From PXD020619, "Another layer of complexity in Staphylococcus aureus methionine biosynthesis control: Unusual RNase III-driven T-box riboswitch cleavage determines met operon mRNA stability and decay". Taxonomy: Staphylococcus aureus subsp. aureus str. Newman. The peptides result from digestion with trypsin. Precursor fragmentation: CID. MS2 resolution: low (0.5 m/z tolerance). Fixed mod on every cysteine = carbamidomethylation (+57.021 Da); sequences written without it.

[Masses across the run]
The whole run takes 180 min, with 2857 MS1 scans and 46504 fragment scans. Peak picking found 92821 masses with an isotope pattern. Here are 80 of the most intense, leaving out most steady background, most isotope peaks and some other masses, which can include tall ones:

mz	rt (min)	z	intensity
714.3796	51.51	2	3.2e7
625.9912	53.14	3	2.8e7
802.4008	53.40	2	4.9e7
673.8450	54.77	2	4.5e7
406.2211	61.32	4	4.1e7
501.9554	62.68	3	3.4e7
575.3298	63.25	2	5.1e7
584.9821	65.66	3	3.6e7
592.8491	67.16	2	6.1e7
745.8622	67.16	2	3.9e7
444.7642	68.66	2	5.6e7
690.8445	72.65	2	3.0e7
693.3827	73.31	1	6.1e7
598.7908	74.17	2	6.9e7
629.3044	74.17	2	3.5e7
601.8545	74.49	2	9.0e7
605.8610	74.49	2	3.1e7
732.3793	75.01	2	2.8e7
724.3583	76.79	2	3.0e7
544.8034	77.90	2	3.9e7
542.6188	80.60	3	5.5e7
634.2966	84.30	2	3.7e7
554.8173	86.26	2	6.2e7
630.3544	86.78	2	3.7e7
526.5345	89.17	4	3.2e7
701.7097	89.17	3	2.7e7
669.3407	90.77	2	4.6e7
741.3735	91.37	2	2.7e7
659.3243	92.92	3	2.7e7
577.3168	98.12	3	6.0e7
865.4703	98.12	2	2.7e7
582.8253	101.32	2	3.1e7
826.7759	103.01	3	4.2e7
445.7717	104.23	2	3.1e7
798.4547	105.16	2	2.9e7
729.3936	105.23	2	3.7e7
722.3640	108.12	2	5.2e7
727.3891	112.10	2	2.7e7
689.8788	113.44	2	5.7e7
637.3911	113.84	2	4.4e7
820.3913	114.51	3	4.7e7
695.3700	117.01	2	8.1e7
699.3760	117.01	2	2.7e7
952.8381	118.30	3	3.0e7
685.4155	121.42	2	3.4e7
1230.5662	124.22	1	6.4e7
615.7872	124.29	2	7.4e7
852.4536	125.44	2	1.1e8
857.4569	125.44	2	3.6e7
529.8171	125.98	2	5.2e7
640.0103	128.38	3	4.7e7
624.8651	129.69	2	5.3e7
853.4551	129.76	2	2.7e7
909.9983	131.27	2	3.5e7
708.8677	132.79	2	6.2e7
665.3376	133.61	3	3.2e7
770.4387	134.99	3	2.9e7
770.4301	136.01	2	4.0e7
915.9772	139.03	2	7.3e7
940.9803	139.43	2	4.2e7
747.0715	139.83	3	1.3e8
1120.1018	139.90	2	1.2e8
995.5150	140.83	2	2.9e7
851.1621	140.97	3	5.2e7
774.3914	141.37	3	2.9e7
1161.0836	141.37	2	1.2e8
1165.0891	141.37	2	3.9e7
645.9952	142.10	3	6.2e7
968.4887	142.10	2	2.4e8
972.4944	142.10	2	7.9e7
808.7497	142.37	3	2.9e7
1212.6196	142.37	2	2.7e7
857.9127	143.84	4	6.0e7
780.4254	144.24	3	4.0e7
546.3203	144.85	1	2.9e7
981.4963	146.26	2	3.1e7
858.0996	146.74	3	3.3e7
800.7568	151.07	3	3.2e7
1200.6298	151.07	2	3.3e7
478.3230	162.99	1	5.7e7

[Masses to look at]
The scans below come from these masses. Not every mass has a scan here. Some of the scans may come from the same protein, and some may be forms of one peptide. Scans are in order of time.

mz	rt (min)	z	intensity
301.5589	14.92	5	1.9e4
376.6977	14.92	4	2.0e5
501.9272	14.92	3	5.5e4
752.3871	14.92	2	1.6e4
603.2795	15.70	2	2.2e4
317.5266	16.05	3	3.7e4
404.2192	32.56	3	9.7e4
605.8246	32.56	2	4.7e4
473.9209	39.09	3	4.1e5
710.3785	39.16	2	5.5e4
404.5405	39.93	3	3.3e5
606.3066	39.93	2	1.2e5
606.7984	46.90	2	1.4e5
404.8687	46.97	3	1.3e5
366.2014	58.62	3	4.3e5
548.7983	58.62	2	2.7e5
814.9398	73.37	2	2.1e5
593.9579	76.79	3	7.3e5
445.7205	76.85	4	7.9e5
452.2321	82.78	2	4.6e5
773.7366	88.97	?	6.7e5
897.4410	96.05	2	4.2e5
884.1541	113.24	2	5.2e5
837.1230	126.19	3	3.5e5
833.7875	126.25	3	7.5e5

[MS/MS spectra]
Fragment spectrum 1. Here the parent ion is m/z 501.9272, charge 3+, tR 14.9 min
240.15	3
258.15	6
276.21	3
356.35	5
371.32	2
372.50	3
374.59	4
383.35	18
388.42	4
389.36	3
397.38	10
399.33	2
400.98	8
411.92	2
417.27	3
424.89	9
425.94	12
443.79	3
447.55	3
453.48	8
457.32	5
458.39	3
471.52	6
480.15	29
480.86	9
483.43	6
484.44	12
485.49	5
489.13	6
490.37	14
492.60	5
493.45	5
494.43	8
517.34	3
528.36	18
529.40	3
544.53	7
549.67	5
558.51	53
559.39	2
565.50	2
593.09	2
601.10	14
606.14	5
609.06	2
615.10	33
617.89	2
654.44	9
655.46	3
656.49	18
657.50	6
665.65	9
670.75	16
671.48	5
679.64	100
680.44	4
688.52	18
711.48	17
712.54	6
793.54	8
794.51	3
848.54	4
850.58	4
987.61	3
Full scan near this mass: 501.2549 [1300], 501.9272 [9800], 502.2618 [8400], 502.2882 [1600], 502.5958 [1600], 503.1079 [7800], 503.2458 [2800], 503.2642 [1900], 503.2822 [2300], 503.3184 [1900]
Possible identities:
1. LREEQHGHQIEK (0.99)
Ions assigned:
276.21: y2
356.35: y6++
397.38: b6++
399.33: b3
424.89: y7++
425.94: b7++
453.48: b11+++
494.43: b8++
517.34: y4
528.36: b4
529.40: b4 iso1
558.51: b9++
615.10: b10++
617.89: y10++
654.44: y5
655.46: y5 iso1
656.49: b5
657.50: b5 iso1
679.64: b11++
711.48: y6
712.54: y6 iso1
793.54: b6
794.51: b6 iso1
848.54: y7
850.58: b7
987.61: b8

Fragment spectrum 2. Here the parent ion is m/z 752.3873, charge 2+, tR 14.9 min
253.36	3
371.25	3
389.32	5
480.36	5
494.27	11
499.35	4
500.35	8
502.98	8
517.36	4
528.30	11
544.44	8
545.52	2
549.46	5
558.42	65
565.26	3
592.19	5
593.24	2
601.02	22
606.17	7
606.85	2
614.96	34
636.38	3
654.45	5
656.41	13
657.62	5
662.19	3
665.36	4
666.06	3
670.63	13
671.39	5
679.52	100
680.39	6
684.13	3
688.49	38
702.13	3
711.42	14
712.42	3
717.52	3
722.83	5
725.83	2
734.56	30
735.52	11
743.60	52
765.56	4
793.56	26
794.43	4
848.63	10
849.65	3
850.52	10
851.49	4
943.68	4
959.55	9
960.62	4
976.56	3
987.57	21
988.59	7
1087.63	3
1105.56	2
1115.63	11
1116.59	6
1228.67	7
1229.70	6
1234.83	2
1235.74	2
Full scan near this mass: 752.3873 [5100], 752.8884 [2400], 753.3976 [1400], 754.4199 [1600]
The same neutral mass as scan 1, in a different charge state and at about the same time. Shared peaks include scan 1's b8++, b9++, b10++, b11++, y4, y5, y6 and y7.
Possible identities:
1. LREEQHGHQIEK (0.99)
Ions assigned:
253.36: b2-NH3
389.32: y3
494.27: b8++
499.35: y4-H2O
517.36: y4
528.30: b4
558.42: b9++
614.96: b10++
636.38: y5-H2O
654.45: y5
656.41: b5
679.52: b11++
711.42: y6
712.42: y6 iso1
743.60: prec-H2O++
793.56: b6
794.43: b6 iso1
848.63: y7
849.65: y7 iso1
850.52: b7
851.49: b7 iso1
959.55: y8-NH3 or a8
976.56: y8
987.57: b8
988.59: b8 iso1
1105.56: y9
1115.63: b9
1116.59: b9 iso1
1228.67: b10
1229.70: b10 iso1

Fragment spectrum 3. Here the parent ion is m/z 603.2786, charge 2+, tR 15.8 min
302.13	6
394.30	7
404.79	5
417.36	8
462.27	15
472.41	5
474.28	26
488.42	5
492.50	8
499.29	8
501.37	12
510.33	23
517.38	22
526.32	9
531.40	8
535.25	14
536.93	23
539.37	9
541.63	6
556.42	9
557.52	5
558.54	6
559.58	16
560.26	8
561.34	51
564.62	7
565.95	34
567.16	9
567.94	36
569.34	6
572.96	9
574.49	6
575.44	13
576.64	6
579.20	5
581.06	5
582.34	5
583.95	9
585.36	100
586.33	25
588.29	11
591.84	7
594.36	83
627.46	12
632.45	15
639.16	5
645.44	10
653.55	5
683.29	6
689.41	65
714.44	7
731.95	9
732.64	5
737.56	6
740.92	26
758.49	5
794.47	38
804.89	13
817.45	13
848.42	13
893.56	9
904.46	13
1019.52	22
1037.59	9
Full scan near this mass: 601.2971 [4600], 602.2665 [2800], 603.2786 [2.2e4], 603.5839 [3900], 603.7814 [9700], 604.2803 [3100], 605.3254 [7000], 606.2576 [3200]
Possible identities:
1. SVDSQGASGQNR (0.99)
Ions assigned:
302.13: b3
417.36: y3
474.28: y4
499.29: b5-H2O
510.33: y10++
517.38: b5
561.34: y5
594.36: prec-H2O++
632.45: y6
645.44: b7
689.41: y7
714.44: b8-H2O
817.45: y8
904.46: y9
1019.52: y10

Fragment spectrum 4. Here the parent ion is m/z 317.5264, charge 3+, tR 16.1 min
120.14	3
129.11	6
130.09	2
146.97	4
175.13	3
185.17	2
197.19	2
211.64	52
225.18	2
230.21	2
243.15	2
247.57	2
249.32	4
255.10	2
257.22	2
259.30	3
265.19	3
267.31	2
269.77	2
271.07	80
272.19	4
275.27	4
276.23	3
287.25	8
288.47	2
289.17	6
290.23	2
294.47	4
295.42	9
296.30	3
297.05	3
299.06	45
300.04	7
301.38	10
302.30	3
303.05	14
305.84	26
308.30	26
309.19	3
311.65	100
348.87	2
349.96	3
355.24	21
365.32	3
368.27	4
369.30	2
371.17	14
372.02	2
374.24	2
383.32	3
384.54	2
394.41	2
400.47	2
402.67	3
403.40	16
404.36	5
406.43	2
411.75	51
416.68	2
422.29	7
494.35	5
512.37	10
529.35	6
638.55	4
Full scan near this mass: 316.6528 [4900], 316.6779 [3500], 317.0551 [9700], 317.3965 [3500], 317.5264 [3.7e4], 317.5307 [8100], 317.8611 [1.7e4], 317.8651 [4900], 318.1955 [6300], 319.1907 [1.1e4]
Possible identities:
1. KLASEFKK (0.99)
Ions assigned:
120.14: immonium F
211.64: y3++
275.27: y2
311.65: prec-H2O+++
355.24: y6++
411.75: y7++
422.29: y3
529.35: b5

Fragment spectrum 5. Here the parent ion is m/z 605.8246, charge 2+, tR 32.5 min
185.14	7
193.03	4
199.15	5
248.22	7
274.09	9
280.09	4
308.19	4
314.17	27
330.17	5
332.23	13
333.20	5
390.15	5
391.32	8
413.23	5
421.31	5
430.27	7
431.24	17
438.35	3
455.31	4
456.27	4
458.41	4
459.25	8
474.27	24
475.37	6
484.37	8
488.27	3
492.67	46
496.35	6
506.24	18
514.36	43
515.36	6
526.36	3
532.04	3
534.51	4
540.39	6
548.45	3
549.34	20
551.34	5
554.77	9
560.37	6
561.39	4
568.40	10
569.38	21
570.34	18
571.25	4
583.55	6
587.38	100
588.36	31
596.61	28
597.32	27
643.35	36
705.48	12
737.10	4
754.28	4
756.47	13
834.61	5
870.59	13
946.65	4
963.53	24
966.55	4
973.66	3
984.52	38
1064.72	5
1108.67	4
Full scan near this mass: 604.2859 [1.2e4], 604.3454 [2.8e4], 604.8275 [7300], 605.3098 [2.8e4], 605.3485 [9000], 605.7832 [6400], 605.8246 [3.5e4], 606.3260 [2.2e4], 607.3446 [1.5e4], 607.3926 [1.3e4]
Possible identities:
1. LLNNIHEETK (0.99)
Ions assigned:
199.15: a2
248.22: y2
438.35: b4-NH3
455.31: b4
488.27: y4-H2O
492.67: y8++
506.24: y4
549.34: y9++
551.34: b5-NH3
568.40: b5
596.61: prec-H2O++
643.35: y5
705.48: b6
756.47: y6
834.61: b7
870.59: y7
963.53: b8
966.55: y8-H2O
984.52: y8
1064.72: b9

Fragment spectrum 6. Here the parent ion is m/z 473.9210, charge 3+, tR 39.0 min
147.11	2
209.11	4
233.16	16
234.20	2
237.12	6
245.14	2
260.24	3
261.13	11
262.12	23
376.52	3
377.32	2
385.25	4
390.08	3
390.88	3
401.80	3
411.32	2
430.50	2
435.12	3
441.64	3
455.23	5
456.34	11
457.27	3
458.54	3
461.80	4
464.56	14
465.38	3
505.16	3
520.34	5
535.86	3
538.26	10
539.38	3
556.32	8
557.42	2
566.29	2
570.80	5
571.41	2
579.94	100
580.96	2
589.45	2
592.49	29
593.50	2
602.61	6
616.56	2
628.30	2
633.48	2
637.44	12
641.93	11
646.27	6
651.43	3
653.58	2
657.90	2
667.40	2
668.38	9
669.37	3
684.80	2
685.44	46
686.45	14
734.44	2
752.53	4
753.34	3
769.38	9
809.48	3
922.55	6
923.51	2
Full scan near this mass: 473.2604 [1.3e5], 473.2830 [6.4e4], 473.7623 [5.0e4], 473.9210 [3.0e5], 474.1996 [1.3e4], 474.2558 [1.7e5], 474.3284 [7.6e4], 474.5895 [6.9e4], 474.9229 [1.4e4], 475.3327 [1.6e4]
Possible identities:
1. HVLTSITYKDDK (0.99)
Ions assigned:
147.11: y1
209.11: a2
237.12: b2
245.14: y2-NH3
262.12: y2
385.25: y6++
505.16: y4
535.86: y9++
538.26: b5
539.38: b5 iso1
579.94: b10++
592.49: y10++
637.44: b11++
641.93: y11++
651.43: b6
668.38: y5
669.37: y5 iso1
734.44: b7-H2O
769.38: y6

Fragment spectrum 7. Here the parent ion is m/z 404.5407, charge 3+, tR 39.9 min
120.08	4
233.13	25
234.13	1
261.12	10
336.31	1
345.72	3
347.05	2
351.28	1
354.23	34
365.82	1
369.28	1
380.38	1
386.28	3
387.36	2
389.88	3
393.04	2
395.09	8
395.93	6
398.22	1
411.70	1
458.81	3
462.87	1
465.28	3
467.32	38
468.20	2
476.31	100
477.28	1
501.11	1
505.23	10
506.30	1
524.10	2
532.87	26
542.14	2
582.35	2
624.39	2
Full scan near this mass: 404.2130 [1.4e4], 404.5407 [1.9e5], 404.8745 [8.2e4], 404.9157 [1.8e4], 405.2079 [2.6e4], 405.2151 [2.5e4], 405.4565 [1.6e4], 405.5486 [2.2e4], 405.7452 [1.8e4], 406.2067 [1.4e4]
Possible identities:
1. FIEDNKNGFK (0.99)
Ions assigned:
233.13: a2 or y4++
261.12: b2
354.23: y6++
465.28: y4
467.32: y8-H2O++
476.31: y8++
505.23: b4
506.30: b4 iso1
532.87: y9++

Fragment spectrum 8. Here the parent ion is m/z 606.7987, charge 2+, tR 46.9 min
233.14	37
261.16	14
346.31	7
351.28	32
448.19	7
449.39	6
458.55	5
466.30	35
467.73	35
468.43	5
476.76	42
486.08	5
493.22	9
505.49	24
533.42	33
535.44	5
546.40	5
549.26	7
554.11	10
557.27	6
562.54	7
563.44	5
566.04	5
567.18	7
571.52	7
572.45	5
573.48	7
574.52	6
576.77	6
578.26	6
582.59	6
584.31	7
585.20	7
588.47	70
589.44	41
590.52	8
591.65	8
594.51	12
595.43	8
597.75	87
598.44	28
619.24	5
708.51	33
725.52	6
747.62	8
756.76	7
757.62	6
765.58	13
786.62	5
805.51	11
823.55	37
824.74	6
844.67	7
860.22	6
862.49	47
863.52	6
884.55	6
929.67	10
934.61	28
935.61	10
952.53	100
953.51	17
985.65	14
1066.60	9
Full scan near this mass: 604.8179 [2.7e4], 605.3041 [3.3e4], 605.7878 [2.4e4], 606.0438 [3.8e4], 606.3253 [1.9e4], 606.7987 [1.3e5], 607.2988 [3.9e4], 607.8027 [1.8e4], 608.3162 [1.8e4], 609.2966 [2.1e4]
Relative to scan 7, this peptide measures about 0.98 Da heavier. Shared peaks include that scan's b2, b4 and y8++.
Possible identities:
1. FIEDNKN[+0.9840]GFK (0.99)
Ions assigned:
233.14: a2
261.16: b2
351.28: y3
466.30: y4
476.76: y8++
505.49: b4
533.42: y9++
594.51: y5
597.75: prec-H2O++
619.24: b5
708.51: y6
747.62: b6
805.51: y7-H2O
823.55: y7
824.74: y7 iso1
862.49: b7
863.52: b7 iso1
934.61: y8-H2O
935.61: y8-H2O iso1
952.53: y8
953.51: y8 iso1
1066.60: b9

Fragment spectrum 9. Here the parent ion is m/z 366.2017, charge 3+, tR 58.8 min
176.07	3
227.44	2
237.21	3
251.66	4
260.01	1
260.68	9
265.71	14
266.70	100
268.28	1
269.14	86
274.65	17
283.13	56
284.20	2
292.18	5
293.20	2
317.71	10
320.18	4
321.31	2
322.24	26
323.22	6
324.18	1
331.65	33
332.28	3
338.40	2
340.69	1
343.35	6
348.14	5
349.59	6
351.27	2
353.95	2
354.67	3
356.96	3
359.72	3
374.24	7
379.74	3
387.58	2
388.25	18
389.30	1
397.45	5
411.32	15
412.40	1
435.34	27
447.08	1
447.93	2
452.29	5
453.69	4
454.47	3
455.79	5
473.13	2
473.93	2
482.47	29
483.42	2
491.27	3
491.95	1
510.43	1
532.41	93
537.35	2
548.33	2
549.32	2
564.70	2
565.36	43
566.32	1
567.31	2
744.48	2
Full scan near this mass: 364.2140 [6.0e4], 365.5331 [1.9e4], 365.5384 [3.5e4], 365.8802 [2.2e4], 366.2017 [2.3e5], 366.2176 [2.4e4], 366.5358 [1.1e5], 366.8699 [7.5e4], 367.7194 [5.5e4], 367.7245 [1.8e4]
Possible identities:
1. GEHQLPLFR (0.99)
Ions assigned:
266.70: y4++
283.13: b5++
322.24: y2
331.65: b6++
388.25: b7++
435.34: y3
452.29: b4
455.79: y7++
532.41: y4
565.36: b5
566.32: b5 iso1

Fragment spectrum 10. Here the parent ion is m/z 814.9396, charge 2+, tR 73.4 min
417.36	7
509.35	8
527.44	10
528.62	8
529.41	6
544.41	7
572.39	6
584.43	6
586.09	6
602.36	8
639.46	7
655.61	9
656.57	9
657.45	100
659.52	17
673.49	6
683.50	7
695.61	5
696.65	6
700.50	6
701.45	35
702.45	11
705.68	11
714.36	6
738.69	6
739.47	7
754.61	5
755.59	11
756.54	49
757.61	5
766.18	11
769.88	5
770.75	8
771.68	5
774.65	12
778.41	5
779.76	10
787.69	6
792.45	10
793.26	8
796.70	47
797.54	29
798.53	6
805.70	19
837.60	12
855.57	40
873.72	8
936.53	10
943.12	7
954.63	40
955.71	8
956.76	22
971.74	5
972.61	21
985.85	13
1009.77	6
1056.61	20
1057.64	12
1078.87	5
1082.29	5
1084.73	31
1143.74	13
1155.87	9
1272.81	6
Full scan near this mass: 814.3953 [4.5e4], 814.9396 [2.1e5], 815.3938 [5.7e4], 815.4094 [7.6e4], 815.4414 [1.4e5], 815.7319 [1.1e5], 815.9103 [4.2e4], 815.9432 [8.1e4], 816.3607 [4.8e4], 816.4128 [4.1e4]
Possible identities:
1. ATLTSAGATVVPSGFNK[+8.0142] (0.99)
Ions assigned:
527.44: b6-H2O
584.43: b7-H2O
602.36: b7
639.46: y6-H2O
657.45: y6
673.49: b8
739.47: y7-NH3
756.54: y7
757.61: y7 iso1
774.65: b9
779.76: y16++
837.60: y8-H2O
855.57: y8
873.72: b10
954.63: b11-H2O
955.71: b11-H2O iso1
956.76: y9
972.61: b11
1009.77: y10-H2O
1084.73: y11
1155.87: y12

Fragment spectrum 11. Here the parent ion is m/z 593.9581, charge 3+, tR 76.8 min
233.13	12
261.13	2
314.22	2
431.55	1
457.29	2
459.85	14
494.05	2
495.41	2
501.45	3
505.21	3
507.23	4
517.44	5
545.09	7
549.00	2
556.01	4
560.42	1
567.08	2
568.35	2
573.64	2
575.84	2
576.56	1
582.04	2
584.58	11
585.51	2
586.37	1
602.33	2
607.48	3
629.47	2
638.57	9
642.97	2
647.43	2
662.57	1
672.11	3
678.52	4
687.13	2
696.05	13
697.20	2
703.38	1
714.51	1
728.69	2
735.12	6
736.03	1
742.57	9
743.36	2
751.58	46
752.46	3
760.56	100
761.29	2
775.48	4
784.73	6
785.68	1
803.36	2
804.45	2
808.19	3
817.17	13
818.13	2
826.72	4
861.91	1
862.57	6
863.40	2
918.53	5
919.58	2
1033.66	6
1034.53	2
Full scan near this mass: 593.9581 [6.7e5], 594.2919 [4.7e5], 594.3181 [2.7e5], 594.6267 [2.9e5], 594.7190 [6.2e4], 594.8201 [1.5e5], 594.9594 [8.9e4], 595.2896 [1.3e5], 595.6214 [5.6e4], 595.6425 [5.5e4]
Relative to scan 8, the neutral mass is about 567.27 Da heavier. Shared peaks include that scan's b2, b4 and b7. Moved by the same mass, divided by the ion's charge: scan 8's y3 to 918.53 (y7 here), y4 to 1033.66 (y8 here), y8++ to 760.56 (y12++ here), y9++ to 817.17 (y13++ here).
Possible identities:
1. FIEDNKN[+0.9840]GFKEFYK (0.98)
Ions assigned:
233.13: a2
261.13: b2
457.29: y3
459.85: y7++
505.21: b4
517.44: y8++
602.33: b5-NH3
638.57: y10++
696.05: y11++
751.58: y12-H2O++
760.56: y12++
817.17: y13++
862.57: b7
863.40: b7 iso1
918.53: y7
1033.66: y8
1034.53: y8 iso1

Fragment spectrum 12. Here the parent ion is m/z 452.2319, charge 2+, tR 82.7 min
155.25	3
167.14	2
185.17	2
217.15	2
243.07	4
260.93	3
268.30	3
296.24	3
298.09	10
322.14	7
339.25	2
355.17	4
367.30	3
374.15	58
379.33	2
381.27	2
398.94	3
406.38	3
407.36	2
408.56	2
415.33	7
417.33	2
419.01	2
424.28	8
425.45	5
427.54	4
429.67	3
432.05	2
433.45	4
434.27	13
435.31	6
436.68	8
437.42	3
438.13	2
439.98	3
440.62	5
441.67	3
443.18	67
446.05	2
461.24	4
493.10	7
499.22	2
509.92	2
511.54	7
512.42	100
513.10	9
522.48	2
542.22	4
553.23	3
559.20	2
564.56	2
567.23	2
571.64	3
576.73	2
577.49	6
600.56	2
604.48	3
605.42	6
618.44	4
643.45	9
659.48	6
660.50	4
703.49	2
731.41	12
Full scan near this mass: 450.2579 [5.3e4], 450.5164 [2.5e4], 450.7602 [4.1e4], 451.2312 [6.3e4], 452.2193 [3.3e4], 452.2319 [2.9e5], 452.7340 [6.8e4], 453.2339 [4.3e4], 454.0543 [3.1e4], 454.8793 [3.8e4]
Possible identities:
1. EMMPFIK[+8.0142] (0.98)
Ions assigned:
155.25: y1
243.07: b2-H2O
268.30: y2
374.15: b3-H2O
415.33: y3
443.18: prec-H2O++
512.42: y4
643.45: y5
731.41: b6-H2O

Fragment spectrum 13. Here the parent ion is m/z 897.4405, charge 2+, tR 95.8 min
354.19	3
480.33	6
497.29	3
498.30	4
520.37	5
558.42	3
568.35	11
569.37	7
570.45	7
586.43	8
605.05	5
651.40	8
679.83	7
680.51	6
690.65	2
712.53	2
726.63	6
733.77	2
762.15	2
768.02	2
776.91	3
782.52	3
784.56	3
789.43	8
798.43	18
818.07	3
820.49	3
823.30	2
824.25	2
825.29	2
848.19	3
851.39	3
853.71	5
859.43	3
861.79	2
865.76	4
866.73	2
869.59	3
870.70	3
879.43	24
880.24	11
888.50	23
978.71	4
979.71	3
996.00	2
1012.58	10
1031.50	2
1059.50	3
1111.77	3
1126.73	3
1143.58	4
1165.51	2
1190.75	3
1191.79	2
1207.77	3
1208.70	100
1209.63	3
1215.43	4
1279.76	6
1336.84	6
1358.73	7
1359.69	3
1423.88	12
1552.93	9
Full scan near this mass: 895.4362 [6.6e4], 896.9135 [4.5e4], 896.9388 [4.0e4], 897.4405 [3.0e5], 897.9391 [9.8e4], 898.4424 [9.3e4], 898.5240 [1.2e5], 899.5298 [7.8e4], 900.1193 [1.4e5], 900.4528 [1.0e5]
Possible identities:
1. QIESGAPVDVFMSANTK (0.99)
Ions assigned:
354.19: b3-NH3
497.29: b5-H2O
498.30: b5-NH3
520.37: y5
558.42: a6
568.35: b6-H2O
586.43: b6
605.05: y11++
651.40: y6
712.53: y14++
782.52: b8
798.43: y7
879.43: b9-H2O
880.24: b9-H2O iso1
888.50: prec-H2O++
1012.58: y9
1111.77: y10
1126.73: b11-NH3
1143.58: b11
1190.75: y11-H2O
1191.79: y11-H2O iso1
1208.70: y11
1209.63: y11 iso1
1279.76: y12
1336.84: y13
1423.88: y14
1552.93: y15

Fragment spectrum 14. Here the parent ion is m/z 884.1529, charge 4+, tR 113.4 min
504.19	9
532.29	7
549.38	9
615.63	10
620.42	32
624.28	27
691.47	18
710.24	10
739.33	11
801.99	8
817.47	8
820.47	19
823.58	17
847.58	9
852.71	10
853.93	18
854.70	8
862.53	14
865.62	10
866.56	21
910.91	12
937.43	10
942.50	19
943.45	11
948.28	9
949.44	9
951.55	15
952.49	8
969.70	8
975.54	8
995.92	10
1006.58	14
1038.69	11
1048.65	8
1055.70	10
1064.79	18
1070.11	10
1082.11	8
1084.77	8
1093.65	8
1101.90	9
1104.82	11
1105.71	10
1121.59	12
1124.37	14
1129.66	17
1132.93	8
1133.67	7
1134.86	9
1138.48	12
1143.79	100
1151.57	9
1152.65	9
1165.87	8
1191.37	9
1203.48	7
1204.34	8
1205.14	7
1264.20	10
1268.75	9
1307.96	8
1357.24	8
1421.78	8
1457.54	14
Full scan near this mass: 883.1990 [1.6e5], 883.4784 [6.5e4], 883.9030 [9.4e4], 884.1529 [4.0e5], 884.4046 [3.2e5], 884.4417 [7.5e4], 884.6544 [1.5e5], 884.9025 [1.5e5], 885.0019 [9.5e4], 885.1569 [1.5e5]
Possible identities:
1. YKDQGFVILGFPCNQFGGQEPGSGEEAAQNCK at M+1 (0.90)
Ions assigned:
532.29: y4-NH3
549.38: y4
620.42: y5
691.47: y6
951.55: b8
952.49: b8 iso1
1006.58: y9
1064.79: b9
1070.11: b19-H2O++
1084.77: y20++
1093.65: y10
1132.93: y21++
1134.86: b20-H2O++
1143.79: b20++
1264.20: b23++
1268.75: b11
1357.24: b25++
1421.78: b26++
1457.54: b27++

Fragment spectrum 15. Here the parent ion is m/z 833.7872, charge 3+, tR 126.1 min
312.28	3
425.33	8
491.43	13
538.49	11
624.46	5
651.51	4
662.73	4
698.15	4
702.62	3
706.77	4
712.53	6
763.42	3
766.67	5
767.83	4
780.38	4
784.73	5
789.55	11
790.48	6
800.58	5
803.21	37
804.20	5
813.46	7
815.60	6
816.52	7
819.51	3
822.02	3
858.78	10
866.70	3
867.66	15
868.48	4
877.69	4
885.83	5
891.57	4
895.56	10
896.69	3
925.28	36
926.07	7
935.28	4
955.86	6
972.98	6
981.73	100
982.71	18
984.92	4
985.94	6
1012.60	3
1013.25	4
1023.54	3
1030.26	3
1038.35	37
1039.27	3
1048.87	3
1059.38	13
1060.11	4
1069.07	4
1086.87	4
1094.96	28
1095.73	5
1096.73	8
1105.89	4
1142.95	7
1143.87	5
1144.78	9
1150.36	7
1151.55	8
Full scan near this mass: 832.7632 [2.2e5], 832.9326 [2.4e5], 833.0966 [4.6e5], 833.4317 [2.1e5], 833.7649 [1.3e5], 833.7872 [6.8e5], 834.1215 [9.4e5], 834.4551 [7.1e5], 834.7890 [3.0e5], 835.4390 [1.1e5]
Possible identities:
1. TPILILDEPLANLDPATGHETLR (0.99)
Ions assigned:
312.28: b3
425.33: b4
491.43: y9++
538.49: b5
651.51: b6
698.15: y13++
712.53: y6
766.67: b7
803.21: y15++
813.46: y7
858.78: y16-H2O++
867.66: y16++ or a8
895.56: b8
896.69: b8 iso1
925.28: y17++
981.73: y9 or y18++
1038.35: y19++
1094.96: y20++
1096.73: y10
1105.89: b10

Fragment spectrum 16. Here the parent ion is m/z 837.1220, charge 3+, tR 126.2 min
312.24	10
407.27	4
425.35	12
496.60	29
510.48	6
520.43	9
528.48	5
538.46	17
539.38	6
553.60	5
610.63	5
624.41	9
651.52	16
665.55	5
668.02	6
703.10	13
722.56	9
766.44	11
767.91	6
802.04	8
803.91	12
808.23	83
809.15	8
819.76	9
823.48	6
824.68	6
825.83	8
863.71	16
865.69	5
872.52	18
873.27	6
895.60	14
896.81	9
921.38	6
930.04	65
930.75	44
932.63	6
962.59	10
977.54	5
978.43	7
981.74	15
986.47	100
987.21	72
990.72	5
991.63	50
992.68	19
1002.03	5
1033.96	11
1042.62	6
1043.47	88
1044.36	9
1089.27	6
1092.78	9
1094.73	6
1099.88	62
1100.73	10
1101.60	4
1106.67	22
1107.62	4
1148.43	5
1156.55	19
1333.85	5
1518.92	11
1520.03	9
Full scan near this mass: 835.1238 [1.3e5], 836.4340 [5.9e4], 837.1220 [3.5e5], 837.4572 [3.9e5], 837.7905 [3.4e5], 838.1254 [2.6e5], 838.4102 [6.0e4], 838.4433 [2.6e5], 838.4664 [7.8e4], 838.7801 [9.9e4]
Against scan 15, the neutral mass is about 10.00 Da heavier. Recurring here: that scan's b3, b4, b5, b6, b7 and b8. Moved by the same mass, divided by the ion's charge: that scan's y6 to 722.56, y7 to 823.48, y9++ to 496.60, y13++ to 703.10, y15++ to 808.23.
Possible identities:
1. TPILILDEPLANLDPATGHETLR[+10.0083] (0.99)
Ions assigned:
312.24: b3
425.35: b4
496.60: y9++
520.43: b5-H2O
528.48: y4
538.46: b5
539.38: b5 iso1
610.63: y11++
651.52: b6
665.55: y5
703.10: y13++
722.56: y6
766.44: b7
803.91: y22+++
808.23: y15++
823.48: y7
863.71: y16-H2O++
872.52: y16++
895.60: b8
930.04: y17++
977.54: y18-H2O++
986.47: y18++
991.63: y9
1043.47: y19++
1099.88: y20++
1106.67: y10 or b21++
1156.55: y21++
1333.85: y12
1518.92: b14
1520.03: b14 iso1

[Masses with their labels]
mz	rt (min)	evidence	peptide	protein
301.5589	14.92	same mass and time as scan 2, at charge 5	LREEQHGHQIEK	ilvC
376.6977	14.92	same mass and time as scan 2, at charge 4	LREEQHGHQIEK	ilvC
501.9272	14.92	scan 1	LREEQHGHQIEK	ilvC
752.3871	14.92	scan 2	LREEQHGHQIEK	ilvC
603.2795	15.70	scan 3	SVDSQGASGQNR	moeA
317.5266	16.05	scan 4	KLASEFKK	modA
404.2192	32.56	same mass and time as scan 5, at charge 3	LLNNIHEETK	SAV2684
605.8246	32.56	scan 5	LLNNIHEETK	SAV2684
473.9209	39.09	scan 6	HVLTSITYKDDK	Uncharacterized protein (A0A0H3KIQ0)
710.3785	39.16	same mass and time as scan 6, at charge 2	HVLTSITYKDDK	Uncharacterized protein (A0A0H3KIQ0)
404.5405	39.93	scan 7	FIEDNKNGFK	ilvC
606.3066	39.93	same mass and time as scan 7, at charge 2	FIEDNKNGFK	ilvC
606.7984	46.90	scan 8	FIEDNKN[+0.9840]GFK	ilvC
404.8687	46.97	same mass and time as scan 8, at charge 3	FIEDNKN[+0.9840]GFK	ilvC
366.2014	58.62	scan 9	GEHQLPLFR	bsaA
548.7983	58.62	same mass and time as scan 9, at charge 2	GEHQLPLFR	bsaA
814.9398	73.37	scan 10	ATLTSAGATVVPSGFNK[+8.0142]	moeA
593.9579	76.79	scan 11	FIEDNKN[+0.9840]GFKEFYK	ilvC
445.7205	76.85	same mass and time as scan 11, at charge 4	FIEDNKN[+0.9840]GFKEFYK	ilvC
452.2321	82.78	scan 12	EMMPFIK[+8.0142]	ilvC
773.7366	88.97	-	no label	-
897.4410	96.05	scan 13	QIESGAPVDVFMSANTK	modA
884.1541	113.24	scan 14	YKDQGFVILGFPCNQFGGQEPGSGEEAAQNCK at M+1	bsaA
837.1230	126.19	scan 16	TPILILDEPLANLDPATGHETLR[+10.0083]	SAV2684
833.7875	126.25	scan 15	TPILILDEPLANLDPATGHETLR	SAV2684

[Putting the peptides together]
- Scans 1, 2, 7, 8, 11 and 12: 4 peptides of Ketol-acid reductoisomerase (NADP(+)) (ilvC, A6QIQ2). These scans cover residues 290-315 and 322-328 of its 334 residues.
- Scans 3 and 10: 2 peptides of Molybdopterin molybdenumtransferase (moeA, P65407). These scans cover residues 65-76 and 358-374 of its 419 residues.
- Scans 4 and 13: 2 peptides of Molybdenum ABC transporter, periplasmic molybdate-binding protein (modA, A0A0H3K9Z9). These scans cover residues 56-63 and 83-99 of its 260 residues.
- Scans 5, 15 and 16: 2 peptides of Putative ABC transporter ATP-binding protein SAV2684 (SAV2684, Q99QV7). These scans cover residues 164-196 of its 570 residues.
- Scans 9 and 14: 2 peptides of Glutathione peroxidase homolog BsaA (bsaA, P64290). These scans cover residues 52-83 and 100-108 of its 158 residues.